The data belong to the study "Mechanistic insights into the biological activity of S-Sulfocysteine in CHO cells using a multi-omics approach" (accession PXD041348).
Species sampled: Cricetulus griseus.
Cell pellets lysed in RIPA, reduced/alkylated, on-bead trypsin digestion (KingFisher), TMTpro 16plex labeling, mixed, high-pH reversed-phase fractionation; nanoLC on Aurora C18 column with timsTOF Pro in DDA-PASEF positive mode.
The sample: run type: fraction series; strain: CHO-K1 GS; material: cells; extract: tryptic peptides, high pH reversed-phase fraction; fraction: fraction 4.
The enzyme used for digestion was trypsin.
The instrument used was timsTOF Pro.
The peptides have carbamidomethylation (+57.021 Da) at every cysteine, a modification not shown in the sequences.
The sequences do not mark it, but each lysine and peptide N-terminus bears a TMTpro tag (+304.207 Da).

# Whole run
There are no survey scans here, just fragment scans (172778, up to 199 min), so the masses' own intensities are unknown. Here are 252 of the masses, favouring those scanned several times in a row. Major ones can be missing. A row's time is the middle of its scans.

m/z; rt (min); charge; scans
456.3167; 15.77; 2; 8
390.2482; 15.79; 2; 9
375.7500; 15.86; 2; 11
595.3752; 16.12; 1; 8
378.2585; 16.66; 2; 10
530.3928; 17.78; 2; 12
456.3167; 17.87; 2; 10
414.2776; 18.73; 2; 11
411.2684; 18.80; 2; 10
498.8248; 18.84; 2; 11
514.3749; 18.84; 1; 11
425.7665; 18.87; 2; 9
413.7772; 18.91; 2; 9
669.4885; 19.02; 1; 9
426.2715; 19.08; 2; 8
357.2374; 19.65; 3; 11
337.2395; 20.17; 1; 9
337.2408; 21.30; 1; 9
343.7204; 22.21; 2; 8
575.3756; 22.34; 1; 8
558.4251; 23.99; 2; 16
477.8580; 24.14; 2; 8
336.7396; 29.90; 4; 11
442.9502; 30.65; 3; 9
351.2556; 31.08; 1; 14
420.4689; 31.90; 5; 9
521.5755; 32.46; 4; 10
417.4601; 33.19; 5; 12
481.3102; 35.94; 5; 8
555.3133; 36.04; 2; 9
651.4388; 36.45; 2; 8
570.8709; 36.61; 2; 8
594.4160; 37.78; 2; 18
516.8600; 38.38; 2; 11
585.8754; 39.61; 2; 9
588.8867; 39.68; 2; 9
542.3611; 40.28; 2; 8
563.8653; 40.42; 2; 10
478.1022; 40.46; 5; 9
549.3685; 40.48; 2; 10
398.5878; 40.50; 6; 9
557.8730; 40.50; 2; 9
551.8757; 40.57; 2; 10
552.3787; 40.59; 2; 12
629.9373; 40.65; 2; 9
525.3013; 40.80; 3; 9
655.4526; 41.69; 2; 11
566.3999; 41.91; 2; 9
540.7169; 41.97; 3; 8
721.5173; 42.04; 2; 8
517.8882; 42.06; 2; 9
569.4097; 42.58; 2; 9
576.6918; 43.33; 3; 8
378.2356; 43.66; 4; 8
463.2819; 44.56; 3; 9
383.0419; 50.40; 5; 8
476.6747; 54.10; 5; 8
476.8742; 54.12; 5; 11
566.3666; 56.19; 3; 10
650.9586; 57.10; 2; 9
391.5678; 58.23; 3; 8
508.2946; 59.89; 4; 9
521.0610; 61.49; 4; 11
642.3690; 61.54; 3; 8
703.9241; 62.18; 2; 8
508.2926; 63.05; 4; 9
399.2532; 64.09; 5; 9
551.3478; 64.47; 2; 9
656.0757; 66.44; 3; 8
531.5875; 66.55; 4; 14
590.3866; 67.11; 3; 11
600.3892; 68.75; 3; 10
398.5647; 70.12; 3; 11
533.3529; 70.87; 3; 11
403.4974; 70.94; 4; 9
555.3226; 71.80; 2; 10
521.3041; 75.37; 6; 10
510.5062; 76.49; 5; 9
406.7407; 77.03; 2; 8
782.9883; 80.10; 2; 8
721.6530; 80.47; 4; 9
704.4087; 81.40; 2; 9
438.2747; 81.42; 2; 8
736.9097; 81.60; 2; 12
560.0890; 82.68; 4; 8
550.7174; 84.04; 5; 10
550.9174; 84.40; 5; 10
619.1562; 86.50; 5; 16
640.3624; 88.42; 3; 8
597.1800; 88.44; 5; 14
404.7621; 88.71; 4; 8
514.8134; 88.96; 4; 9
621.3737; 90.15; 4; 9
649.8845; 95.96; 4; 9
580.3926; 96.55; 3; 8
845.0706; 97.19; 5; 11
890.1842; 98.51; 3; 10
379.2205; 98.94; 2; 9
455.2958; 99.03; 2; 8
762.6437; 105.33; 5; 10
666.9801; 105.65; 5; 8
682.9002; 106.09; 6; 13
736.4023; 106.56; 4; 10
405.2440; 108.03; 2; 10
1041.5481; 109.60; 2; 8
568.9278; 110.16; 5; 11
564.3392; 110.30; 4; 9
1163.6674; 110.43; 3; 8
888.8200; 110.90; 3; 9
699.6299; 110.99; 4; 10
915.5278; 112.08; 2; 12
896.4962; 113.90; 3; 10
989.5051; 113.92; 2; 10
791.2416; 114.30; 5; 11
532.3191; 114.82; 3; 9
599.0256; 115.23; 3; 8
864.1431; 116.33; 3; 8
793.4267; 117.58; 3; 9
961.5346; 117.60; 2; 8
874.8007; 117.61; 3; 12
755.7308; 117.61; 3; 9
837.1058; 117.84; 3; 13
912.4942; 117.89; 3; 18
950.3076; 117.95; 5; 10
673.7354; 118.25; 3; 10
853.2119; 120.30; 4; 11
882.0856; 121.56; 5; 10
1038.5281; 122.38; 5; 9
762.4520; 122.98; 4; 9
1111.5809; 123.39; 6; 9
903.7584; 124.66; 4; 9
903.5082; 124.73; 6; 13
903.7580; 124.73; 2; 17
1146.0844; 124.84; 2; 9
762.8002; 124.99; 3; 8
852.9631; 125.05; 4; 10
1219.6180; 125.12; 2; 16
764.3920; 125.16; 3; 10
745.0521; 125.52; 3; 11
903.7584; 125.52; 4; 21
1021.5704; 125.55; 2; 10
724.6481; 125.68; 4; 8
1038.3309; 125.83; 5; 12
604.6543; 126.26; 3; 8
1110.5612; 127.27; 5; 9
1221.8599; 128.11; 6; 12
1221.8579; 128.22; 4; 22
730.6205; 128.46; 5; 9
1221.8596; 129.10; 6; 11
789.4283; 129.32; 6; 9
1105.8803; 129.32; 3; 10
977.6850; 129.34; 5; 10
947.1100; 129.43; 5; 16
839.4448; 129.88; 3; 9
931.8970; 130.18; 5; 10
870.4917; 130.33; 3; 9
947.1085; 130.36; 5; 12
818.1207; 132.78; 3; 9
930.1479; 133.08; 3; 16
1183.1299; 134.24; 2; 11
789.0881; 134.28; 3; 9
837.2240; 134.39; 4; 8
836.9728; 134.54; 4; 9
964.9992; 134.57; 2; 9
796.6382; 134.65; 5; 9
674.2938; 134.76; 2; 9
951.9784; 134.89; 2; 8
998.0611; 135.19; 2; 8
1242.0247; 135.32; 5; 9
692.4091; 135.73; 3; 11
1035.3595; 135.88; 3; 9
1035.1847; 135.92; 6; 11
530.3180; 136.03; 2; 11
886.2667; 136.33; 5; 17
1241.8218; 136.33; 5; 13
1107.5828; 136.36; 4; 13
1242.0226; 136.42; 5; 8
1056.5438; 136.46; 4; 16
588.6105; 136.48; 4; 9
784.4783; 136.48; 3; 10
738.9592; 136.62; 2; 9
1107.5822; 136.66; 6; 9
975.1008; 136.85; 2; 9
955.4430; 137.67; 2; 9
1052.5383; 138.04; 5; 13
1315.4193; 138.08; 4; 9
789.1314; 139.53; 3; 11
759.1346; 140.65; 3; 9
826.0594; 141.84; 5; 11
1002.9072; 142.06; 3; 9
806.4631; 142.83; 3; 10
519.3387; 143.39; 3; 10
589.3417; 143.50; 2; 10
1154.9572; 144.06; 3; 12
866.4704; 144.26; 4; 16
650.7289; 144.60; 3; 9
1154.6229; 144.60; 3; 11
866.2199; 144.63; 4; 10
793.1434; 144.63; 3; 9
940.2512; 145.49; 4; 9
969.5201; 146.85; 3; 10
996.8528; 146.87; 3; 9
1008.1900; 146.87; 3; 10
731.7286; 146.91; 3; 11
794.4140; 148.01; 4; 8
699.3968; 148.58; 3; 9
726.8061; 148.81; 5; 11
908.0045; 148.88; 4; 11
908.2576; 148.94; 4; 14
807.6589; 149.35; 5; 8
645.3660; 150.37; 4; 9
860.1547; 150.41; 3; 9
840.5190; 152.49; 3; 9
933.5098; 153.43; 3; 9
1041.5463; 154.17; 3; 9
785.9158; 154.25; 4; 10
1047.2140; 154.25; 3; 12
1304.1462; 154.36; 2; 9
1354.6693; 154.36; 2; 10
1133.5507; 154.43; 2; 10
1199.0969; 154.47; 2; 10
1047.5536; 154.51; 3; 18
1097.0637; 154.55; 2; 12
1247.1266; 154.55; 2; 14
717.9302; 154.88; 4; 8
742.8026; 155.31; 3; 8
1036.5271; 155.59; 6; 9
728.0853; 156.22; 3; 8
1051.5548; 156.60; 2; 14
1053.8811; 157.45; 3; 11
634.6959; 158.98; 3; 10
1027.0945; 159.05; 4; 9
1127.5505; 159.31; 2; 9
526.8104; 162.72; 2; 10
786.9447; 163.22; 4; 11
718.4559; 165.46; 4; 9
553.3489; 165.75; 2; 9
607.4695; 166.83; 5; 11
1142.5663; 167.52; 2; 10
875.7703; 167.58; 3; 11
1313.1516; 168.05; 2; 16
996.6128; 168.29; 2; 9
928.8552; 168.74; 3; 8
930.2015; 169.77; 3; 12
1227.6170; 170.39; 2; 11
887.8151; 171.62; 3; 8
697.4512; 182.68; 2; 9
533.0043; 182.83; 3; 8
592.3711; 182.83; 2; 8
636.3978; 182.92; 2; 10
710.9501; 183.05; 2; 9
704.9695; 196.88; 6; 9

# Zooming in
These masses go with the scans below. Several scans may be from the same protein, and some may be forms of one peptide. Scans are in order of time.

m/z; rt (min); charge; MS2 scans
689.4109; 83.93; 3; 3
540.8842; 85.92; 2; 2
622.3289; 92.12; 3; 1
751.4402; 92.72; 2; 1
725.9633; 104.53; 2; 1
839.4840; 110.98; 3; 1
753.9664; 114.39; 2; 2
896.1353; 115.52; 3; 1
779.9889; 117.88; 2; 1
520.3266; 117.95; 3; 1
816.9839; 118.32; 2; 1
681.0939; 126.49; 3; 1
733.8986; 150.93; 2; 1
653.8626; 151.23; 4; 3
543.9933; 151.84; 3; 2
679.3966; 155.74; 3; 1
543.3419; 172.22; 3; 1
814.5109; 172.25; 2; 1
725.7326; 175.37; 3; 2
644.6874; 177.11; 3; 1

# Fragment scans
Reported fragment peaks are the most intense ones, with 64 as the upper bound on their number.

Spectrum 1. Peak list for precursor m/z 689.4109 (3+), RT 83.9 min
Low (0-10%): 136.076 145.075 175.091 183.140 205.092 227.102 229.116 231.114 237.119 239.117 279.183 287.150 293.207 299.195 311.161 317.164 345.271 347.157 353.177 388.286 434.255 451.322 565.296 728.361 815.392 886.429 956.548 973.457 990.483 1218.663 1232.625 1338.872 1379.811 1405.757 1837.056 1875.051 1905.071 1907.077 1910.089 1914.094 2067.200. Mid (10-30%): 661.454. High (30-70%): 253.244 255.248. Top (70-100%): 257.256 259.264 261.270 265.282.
Peak assignments: 451.32 -> y1, 661.45 -> y3, 1338.87 -> y7, 434.26 -> b1, 565.30 -> b2, 728.36 -> b3, 815.39 -> b4, 886.43 -> b5, 973.46 -> b6, 1405.76 -> b7, 136.08 -> imm. Y
Potential peptides:
  EMYSASKPLK 90%
Protein: Adenosylhomocysteinase (Ahcy, G3HAN8)

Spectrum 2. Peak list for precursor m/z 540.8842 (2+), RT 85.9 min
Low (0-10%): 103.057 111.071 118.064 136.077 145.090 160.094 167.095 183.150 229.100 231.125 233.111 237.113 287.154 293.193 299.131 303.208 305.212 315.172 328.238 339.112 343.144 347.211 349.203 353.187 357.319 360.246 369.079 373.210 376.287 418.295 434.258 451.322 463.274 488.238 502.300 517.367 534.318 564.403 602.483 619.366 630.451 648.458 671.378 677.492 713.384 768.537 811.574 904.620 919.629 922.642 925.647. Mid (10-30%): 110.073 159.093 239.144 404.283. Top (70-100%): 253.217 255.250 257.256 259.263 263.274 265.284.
Peak assignments: none
Potential peptides: not identified

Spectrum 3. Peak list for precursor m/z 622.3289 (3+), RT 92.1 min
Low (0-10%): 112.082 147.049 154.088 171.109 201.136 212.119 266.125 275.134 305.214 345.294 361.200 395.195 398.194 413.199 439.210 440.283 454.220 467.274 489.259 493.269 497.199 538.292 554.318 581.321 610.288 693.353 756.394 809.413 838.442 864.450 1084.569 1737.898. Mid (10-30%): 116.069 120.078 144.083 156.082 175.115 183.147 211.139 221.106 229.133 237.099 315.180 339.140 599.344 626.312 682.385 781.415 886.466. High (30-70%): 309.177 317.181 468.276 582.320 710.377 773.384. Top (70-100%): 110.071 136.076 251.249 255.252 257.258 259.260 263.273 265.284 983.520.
Peak assignments: 361.20 -> y2, 489.26 -> y3, 626.31 -> y4, 773.38 -> y5, 886.47 -> y6, 983.52 -> y7, 1084.57 -> y8, 468.28 -> b1, 582.32 -> b2, 710.38 -> b3, 781.42 -> b4, 693.35 -> b3-NH3, 864.45 -> b5-H2O, 440.28 -> a1, 682.39 -> a3, 809.41 -> internal-PIFHQW, 110.07 -> imm. H, 136.08 -> imm. Y, 305.21 -> whole tag
Potential peptides:
  YNQATPIFHQWR 99%
Protein: Vasodilator-stimulated phosphoprotein (Vasp, A0A9J7JY26)

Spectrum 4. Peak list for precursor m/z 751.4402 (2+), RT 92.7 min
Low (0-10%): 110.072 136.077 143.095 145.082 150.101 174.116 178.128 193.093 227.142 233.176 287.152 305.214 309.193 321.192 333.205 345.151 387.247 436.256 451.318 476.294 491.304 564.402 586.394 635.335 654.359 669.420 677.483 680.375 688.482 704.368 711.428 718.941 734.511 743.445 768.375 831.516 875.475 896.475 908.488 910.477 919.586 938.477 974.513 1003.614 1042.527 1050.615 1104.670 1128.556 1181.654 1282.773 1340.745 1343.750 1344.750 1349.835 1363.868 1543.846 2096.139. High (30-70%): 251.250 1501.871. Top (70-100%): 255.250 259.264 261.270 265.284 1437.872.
Peak assignments: 451.32 -> y1, 564.40 -> y2, 677.48 -> y3, 734.51 -> y4, 919.59 -> y6, 1050.62 -> y7, 768.38 -> b4, 938.48 -> b6, 831.52 -> y5-NH3, 704.37 -> b4-CH4SO, 910.48 -> a6, 1501.87 -> precursor, 305.21 -> whole tag
Potential peptides:
  M[Oxidation]MANGILK 65%
  MM[Oxidation]ANGILK 20%
These differ only in where the modification sits.
Protein: Adenosylhomocysteinase (Ahcy, G3HAN8)

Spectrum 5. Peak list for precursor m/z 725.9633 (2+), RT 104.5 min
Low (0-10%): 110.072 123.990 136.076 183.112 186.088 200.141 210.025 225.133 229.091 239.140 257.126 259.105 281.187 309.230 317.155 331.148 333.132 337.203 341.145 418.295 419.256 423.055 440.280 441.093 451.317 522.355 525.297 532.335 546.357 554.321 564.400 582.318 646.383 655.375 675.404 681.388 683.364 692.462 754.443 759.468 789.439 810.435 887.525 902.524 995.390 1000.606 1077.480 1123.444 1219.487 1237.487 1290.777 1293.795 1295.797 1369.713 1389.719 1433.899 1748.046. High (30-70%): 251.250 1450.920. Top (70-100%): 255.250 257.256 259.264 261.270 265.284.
Peak assignments: 451.32 -> y1, 564.40 -> y2, 692.46 -> y3, 419.26 -> b1, 532.34 -> b2, 646.38 -> b3, 759.47 -> b4, 887.53 -> b5, 1000.61 -> b6, 1450.92 -> precursor
Potential peptides:
  NLNLQLK 90%
Protein: GPI transamidase component PIG-T (I79_011679, G3HLT6)

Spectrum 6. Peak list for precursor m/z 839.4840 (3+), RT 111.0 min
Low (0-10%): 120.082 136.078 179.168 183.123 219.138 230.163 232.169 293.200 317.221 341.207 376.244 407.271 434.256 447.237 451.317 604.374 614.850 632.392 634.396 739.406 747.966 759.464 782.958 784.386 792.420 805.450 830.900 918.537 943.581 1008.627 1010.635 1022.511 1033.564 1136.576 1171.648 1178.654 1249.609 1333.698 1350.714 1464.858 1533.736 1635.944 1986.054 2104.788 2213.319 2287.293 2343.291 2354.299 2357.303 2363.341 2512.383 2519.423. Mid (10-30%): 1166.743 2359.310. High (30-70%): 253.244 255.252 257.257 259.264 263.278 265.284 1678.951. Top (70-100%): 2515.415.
Peak assignments: 451.32 -> y1, 1166.74 -> y4, 634.40 -> y5(2+), 747.97 -> y7(2+), 434.26 -> b1, 632.39 -> b3, 792.42 -> b4, 1022.51 -> b6, 1033.56 -> b12(2+)
Potential peptides:
  EVVCTENLTPWKK 90%
Protein: GPI transamidase component PIG-T (I79_011679, G3HLT6)

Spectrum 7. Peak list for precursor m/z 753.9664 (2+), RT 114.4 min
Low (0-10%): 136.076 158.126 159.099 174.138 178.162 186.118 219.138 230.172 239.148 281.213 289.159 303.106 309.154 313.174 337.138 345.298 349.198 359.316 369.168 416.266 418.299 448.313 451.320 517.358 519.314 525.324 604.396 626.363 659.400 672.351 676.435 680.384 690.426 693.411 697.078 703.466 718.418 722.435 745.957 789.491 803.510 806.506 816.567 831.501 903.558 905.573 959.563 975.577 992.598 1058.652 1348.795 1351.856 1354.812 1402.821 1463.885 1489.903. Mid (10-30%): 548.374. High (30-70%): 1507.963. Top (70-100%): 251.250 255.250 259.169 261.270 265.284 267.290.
Peak assignments: 451.32 -> y1, 548.37 -> y2, 676.44 -> y3, 903.56 -> y5, 418.30 -> b1, 718.42 -> b3, 831.50 -> b4, 959.56 -> b5, 659.40 -> y3-NH3, 690.43 -> a3, 803.51 -> a4
Potential peptides:
  LWNIQPK 90%
Protein: Protein prune homolog 2 (LOC100767704, A0A9J7JK96)

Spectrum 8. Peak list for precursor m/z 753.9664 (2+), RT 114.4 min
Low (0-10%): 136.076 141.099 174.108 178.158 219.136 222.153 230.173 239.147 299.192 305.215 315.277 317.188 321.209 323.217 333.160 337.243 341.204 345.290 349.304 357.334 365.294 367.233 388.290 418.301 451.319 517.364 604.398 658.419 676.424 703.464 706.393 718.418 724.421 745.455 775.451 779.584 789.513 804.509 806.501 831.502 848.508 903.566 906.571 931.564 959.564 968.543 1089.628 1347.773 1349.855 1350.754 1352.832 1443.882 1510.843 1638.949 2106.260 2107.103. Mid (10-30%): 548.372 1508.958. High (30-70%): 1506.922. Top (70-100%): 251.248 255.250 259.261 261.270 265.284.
The same precursor as scan 7 and at about the same time. The peaks in common include scan 7's b1, b3, b4, b5, y1, y2, y3 and y5.
Peak assignments: 451.32 -> y1, 548.37 -> y2, 676.42 -> y3, 789.51 -> y4, 903.57 -> y5, 1089.63 -> y6, 418.30 -> b1, 718.42 -> b3, 831.50 -> b4, 959.56 -> b5, 658.42 -> y3-H2O, 931.56 -> a5, 745.46 -> precursor-NH3(2+), 1506.92 -> precursor, 305.22 -> whole tag
Potential peptides:
  LWNIQPK 90%
Protein: Protein prune homolog 2 (LOC100767704, A0A9J7JK96)

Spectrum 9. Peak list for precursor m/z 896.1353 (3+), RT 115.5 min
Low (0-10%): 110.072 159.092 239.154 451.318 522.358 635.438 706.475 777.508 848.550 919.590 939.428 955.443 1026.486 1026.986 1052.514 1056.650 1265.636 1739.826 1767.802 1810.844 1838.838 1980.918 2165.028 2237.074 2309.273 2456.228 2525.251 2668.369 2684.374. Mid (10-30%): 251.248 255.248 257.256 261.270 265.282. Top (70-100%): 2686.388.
Peak assignments: 451.32 -> y1, 522.36 -> y2, 635.44 -> y3, 706.48 -> y4, 777.51 -> y5, 848.55 -> y6, 919.59 -> y7, 1056.65 -> y8, 939.43 -> b5, 1052.51 -> b6, 1767.80 -> b12, 1838.84 -> b13, 955.44 -> b14(2+), 1980.92 -> b15, 1026.49 -> b16(2+), 2165.03 -> b17, 1810.84 -> a13, 2686.39 -> precursor, 110.07 -> imm. H, 159.09 -> imm. W, 1026.99 -> b16(2+) M+1
Potential peptides:
  WSSCNIFSTQDHAAAAIAK 99%
Protein: Adenosylhomocysteinase (Ahcy, G3HAN8)

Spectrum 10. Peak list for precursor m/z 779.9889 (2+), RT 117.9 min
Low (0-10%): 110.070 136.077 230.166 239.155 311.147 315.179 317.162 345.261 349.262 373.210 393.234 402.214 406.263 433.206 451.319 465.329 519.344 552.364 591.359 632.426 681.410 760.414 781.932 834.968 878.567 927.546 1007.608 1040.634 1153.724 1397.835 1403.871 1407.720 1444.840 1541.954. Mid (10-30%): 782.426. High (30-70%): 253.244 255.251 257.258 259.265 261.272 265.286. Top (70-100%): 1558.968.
Peak assignments: 451.32 -> y1, 552.36 -> y2, 681.41 -> y3, 927.55 -> y5, 1040.63 -> y6, 1153.72 -> y7, 406.26 -> b1, 519.34 -> b2, 632.43 -> b3, 878.57 -> b5, 1007.61 -> b6, 1558.97 -> precursor
Potential peptides:
  TIIFVETK 90%
Protein: RNA helicase (Ddx17, G3IJD1)

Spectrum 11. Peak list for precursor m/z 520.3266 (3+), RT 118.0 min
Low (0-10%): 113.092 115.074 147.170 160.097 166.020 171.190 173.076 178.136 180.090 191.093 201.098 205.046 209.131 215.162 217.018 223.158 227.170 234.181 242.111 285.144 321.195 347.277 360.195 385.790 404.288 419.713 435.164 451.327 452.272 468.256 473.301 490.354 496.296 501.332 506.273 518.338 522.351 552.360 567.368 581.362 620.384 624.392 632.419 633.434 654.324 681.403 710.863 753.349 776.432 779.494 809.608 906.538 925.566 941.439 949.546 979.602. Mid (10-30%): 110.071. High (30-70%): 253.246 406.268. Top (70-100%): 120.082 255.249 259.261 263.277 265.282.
Same neutral mass as scan 10, in a different charge state and at about the same time. Shared peaks include that scan's b1, b3, y1, y2 and y3.
Peak assignments: 451.33 -> y1, 552.36 -> y2, 681.40 -> y3, 406.27 -> b1, 632.42 -> b3, 779.49 -> b4, 501.33 -> b2-H2O, 120.08 -> imm. F
Potential peptides:
  TIIFVETK 95%
Protein: RNA helicase (Ddx17, G3IJD1)

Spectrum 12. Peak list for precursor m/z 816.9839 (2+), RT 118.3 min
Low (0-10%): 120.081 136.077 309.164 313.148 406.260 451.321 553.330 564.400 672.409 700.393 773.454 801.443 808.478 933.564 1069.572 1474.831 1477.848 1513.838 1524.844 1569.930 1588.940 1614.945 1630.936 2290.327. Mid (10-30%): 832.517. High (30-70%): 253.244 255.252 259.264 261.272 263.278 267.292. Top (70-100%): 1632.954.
Peak assignments: 451.32 -> y1, 564.40 -> y2, 832.52 -> y5, 933.56 -> y6, 406.26 -> b1, 553.33 -> b2, 700.39 -> b3, 801.44 -> b4, 1069.57 -> b7, 672.41 -> a3, 808.48 -> precursor-NH3(2+), 1632.95 -> precursor, 120.08 -> imm. F
Potential peptides:
  TFFTPGNLK 85%
Protein: RNA helicase (Ddx17, G3IJD1)

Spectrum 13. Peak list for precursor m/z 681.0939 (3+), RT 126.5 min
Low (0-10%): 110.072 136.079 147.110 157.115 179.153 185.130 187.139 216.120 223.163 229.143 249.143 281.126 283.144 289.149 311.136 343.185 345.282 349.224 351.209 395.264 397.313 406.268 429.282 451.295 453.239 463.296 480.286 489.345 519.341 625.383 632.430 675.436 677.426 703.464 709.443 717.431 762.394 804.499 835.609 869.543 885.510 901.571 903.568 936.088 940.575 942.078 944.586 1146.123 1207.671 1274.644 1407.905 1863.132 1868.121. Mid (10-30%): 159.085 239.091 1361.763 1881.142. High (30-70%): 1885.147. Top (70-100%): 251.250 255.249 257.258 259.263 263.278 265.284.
Peak assignments: 625.38 -> y3, 406.27 -> b1, 519.34 -> b2, 632.43 -> b3, 703.46 -> b4, 903.57 -> b6
Potential peptides:
  TILAVTRPFISSK 85%
Protein: Protein prune homolog 2 (LOC100767704, A0A9J7JK96)

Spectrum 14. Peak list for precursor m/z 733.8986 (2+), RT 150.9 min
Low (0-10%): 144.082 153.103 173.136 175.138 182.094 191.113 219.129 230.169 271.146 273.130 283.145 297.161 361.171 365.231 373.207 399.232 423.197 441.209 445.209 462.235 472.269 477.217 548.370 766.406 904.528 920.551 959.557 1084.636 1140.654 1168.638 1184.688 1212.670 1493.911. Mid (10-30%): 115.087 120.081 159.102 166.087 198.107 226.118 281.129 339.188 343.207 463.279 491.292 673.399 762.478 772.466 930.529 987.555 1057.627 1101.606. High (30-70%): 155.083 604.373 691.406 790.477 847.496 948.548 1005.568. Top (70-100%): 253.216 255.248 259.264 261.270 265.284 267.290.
Peak assignments: 166.09 -> y1, 462.24 -> y4, 491.29 -> b1, 604.37 -> b2, 691.41 -> b3, 790.48 -> b4, 847.50 -> b5, 948.55 -> b6, 1005.57 -> b7, 445.21 -> y4-NH3, 673.40 -> b3-H2O, 772.47 -> b4-H2O, 930.53 -> b6-H2O, 987.56 -> b7-H2O, 1212.67 -> b9-H2O, 762.48 -> a4, 920.55 -> a6, 120.08 -> imm. F
Potential peptides:
  WLSVGTGPQAF 99%
Protein: Vasodilator-stimulated phosphoprotein (Vasp, A0A9J7JY26)

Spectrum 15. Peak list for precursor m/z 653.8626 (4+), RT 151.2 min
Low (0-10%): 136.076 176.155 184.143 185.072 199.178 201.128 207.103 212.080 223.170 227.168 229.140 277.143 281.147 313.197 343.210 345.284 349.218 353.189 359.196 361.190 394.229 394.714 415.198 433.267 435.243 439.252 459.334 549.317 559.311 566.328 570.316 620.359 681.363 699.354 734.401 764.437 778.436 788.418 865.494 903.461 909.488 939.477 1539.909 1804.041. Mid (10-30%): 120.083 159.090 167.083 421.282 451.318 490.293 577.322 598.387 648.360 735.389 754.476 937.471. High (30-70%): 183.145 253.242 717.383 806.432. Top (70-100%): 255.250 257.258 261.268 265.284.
Peak assignments: 451.32 -> y1, 598.39 -> y2, 754.48 -> y4, 433.27 -> b2, 490.29 -> b3, 577.32 -> b4, 648.36 -> b5, 735.39 -> b6, 806.43 -> b7, 937.47 -> b8, 559.31 -> b4-H2O, 717.38 -> b6-H2O, 788.42 -> b7-H2O, 778.44 -> a7, 439.25 -> internal-PLLD, 120.08 -> imm. F
Potential peptides:
  AGGSASAMLQPLLDNQVGFK 99%
Protein: Proteasome subunit beta (Psmb1, A0A8C2LRC0)

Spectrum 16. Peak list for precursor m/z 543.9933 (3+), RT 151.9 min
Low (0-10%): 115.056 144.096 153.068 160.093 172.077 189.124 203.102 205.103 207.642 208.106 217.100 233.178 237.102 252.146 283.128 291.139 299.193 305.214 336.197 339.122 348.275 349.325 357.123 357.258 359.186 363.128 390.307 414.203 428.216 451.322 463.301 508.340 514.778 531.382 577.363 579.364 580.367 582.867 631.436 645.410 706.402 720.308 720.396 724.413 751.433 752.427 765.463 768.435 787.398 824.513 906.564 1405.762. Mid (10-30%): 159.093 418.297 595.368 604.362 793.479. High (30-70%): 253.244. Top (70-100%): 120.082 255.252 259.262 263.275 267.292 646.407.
Peak assignments: 451.32 -> y1, 508.34 -> y2, 595.37 -> y3, 724.41 -> y4, 418.30 -> b1, 531.38 -> b2, 646.41 -> b3, 793.48 -> b4, 906.56 -> b5, 577.36 -> y3-H2O, 706.40 -> y4-H2O, 390.31 -> a1, 120.08 -> imm. F, 305.21 -> whole tag
Potential peptides:
  LIDFLESGK 99%
Protein: RNA helicase (Ddx17, G3IJD1)

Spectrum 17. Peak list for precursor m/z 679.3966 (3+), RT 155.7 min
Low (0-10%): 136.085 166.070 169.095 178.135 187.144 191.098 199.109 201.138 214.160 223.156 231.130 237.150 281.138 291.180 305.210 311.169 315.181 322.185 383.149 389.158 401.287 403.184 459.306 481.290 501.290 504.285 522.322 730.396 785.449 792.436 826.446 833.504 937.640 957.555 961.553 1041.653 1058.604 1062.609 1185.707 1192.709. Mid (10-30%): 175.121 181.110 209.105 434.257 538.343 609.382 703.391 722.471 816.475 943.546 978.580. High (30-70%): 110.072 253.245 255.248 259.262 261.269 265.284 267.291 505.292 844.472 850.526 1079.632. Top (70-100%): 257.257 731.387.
Peak assignments: 175.12 -> y1, 401.29 -> y3, 538.34 -> y4, 609.38 -> y5, 722.47 -> y6, 850.53 -> y7, 978.58 -> y8, 1079.63 -> y9, 1192.71 -> y10, 434.26 -> b1, 505.29 -> b2, 731.39 -> b4, 844.47 -> b5, 957.56 -> b6, 1058.60 -> b7, 833.50 -> y7-NH3, 961.55 -> y8-NH3, 1062.61 -> y9-NH3, 703.39 -> a4, 816.48 -> a5, 169.10 -> internal-AP, 181.11 -> internal-AH-CO, 209.11 -> internal-AH, 322.19 -> internal-LAH, 110.07 -> imm. H
Potential peptides:
  EAPELITQQLAHLLR 99%
Protein: Protein prune homolog 2 (LOC100767704, A0A9J7JK96)

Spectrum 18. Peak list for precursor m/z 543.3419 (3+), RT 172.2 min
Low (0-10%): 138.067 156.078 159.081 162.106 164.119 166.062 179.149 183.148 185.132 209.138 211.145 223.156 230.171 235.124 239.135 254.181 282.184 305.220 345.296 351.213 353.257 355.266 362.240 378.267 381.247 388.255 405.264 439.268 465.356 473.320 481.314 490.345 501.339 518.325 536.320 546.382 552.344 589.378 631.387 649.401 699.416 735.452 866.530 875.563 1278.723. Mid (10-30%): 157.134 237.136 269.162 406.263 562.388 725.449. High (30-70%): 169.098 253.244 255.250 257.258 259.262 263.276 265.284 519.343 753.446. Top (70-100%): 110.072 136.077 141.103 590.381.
Peak assignments: 269.16 -> y2, 481.31 -> y4, 552.34 -> y5, 649.40 -> y6, 875.56 -> y8, 406.26 -> b1, 519.34 -> b2, 590.38 -> b3, 753.45 -> b4, 866.53 -> b5, 501.34 -> b2-H2O, 378.27 -> a1, 562.39 -> a3, 725.45 -> a4, 381.25 -> internal-PAIV, 110.07 -> imm. H, 136.08 -> imm. Y
Potential peptides:
  TLAYLLPAIVHI 99%
Protein: RNA helicase (Ddx17, G3IJD1)

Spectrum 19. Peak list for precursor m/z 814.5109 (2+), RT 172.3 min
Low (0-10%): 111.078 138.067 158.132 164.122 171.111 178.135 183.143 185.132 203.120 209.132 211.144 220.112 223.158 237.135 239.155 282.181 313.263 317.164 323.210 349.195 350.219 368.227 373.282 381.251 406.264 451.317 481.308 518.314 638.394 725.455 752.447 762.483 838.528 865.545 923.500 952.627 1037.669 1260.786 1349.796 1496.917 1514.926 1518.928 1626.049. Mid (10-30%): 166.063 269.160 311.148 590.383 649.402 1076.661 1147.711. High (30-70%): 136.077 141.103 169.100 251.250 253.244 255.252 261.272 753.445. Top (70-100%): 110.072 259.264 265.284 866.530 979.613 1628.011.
The same neutral mass as scan 18, at another charge and at about the same time. Shared peaks include scan 18's b1, b3, b4, b5, y2, y4 and y6.
Peak assignments: 269.16 -> y2, 368.23 -> y3, 481.31 -> y4, 649.40 -> y6, 762.48 -> y7, 406.26 -> b1, 590.38 -> b3, 753.45 -> b4, 866.53 -> b5, 979.61 -> b6, 1076.66 -> b7, 1147.71 -> b8, 1260.79 -> b9, 1496.92 -> b11, 350.22 -> y3-H2O, 725.46 -> a4, 1628.01 -> precursor, 211.14 -> internal-LP, 237.14 -> internal-VH, 282.18 -> internal-LPA, 381.25 -> internal-PAIV, 110.07 -> imm. H, 136.08 -> imm. Y
Potential peptides:
  TLAYLLPAIVHI 99%
Protein: RNA helicase (Ddx17, G3IJD1)

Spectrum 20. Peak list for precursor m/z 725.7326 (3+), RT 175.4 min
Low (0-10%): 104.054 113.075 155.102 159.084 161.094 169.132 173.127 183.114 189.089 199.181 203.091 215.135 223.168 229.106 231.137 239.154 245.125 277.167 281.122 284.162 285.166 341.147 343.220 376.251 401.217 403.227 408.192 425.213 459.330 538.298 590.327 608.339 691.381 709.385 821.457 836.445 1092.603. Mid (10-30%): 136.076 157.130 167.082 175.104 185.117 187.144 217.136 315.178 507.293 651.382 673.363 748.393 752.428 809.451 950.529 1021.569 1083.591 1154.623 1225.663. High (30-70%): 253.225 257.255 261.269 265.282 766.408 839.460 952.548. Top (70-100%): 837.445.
Peak assignments: 425.21 -> y3, 538.30 -> y4, 651.38 -> y5, 752.43 -> y6, 839.46 -> y7, 952.55 -> y8, 1083.59 -> y9, 1154.62 -> y10, 1225.66 -> y11, 376.25 -> b1, 507.29 -> b2, 608.34 -> b3, 709.39 -> b4, 766.41 -> b5, 837.45 -> b6, 950.53 -> b7, 1021.57 -> b8, 1092.60 -> b9, 245.13 -> y2-NH3, 408.19 -> y3-NH3, 821.46 -> y7-H2O, 590.33 -> b3-H2O, 691.38 -> b4-H2O, 748.39 -> b5-H2O, 809.45 -> a6, 104.05 -> imm. M, 136.08 -> imm. Y
Potential peptides:
  AMTTGAIAAMLSTILYSR 99%
Protein: Proteasome subunit beta (Psmb1, A0A8C2LRC0)

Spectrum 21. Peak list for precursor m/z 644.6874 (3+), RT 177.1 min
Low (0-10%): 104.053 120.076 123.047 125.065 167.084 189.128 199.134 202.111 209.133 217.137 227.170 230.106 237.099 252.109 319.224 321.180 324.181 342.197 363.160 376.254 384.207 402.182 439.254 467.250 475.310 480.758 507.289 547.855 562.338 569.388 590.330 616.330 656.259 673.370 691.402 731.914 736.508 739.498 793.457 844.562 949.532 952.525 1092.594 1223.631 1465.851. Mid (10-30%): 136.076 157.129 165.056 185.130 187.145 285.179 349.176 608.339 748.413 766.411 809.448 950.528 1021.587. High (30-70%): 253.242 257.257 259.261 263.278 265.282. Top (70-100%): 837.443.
Relative to scan 20, the neutral mass is about 243.14 Da lighter. Shared peaks include scan 20's b1, b2, b3, b5, b6, b7, b8 and b9.
Peak assignments: 376.25 -> b1, 507.29 -> b2, 608.34 -> b3, 766.41 -> b5, 837.44 -> b6, 950.53 -> b7, 1021.59 -> b8, 1092.59 -> b9, 1223.63 -> b10, 691.40 -> y6-H2O, 590.33 -> b3-H2O, 748.41 -> b5-H2O, 809.45 -> a6, 104.05 -> imm. M, 136.08 -> imm. Y
Potential peptides:
  AMTTGAIAAMLSTILY 99%
Protein: Proteasome subunit beta (Psmb1, A0A8C2LRC0)

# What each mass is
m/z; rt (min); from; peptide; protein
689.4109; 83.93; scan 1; EMYSASKPLK; Ahcy
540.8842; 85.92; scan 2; unknown; -
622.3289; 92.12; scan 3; YNQATPIFHQWR; Vasp
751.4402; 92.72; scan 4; M[Oxidation]MANGILK (site uncertain); Ahcy
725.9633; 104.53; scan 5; NLNLQLK; GPI transamidase component PIG-T (G3HLT6)
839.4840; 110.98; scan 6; EVVCTENLTPWKK; GPI transamidase component PIG-T (G3HLT6)
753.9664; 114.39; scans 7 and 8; LWNIQPK; Protein prune homolog 2 (A0A9J7JK96)
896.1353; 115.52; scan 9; WSSCNIFSTQDHAAAAIAK; Ahcy
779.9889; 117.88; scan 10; TIIFVETK; Ddx17
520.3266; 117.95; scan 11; TIIFVETK; Ddx17
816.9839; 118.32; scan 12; TFFTPGNLK; Ddx17
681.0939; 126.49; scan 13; TILAVTRPFISSK; Protein prune homolog 2 (A0A9J7JK96)
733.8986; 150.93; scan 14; WLSVGTGPQAF; Vasp
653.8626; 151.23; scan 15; AGGSASAMLQPLLDNQVGFK; Psmb1
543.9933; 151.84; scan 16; LIDFLESGK; Ddx17
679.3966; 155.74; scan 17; EAPELITQQLAHLLR; Protein prune homolog 2 (A0A9J7JK96)
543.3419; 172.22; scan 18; TLAYLLPAIVHI; Ddx17
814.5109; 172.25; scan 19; TLAYLLPAIVHI; Ddx17
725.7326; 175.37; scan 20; AMTTGAIAAMLSTILYSR; Psmb1
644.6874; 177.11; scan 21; AMTTGAIAAMLSTILY; Psmb1

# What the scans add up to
- Scans 1, 4 and 9: 3 peptides of Adenosylhomocysteinase (Ahcy, G3HAN8). These scans cover residues 37-46, 76-94 and 167-174 of its 432 residues.
- Scans 3 and 14: 2 peptides of Vasodilator-stimulated phosphoprotein (Vasp, A0A9J7JY26). These scans cover residues 23-33 and 71-82 of its 375 residues.
- Scans 5 and 6: 2 peptides of GPI transamidase component PIG-T (I79_011679, G3HLT6). These scans cover residues 225-237 and 377-383 of its 625 residues.
- Scans 7, 8, 13 and 17: 3 peptides of Protein prune homolog 2 (LOC100767704, A0A9J7JK96). These scans cover residues 155-169, 1893-1899 and 2990-3002 of its 3083 residues.
- Scans 10, 11, 12, 16, 18 and 19: 4 peptides of RNA helicase (Ddx17, G3IJD1). These scans cover residues 143-154, 226-234, 342-349 and 441-449 of its 652 residues.
- Scans 15, 20 and 21: 3 peptides of Proteasome subunit beta (Psmb1, A0A8C2LRC0). These scans cover residues 109-126 and 164-183 of its 240 residues.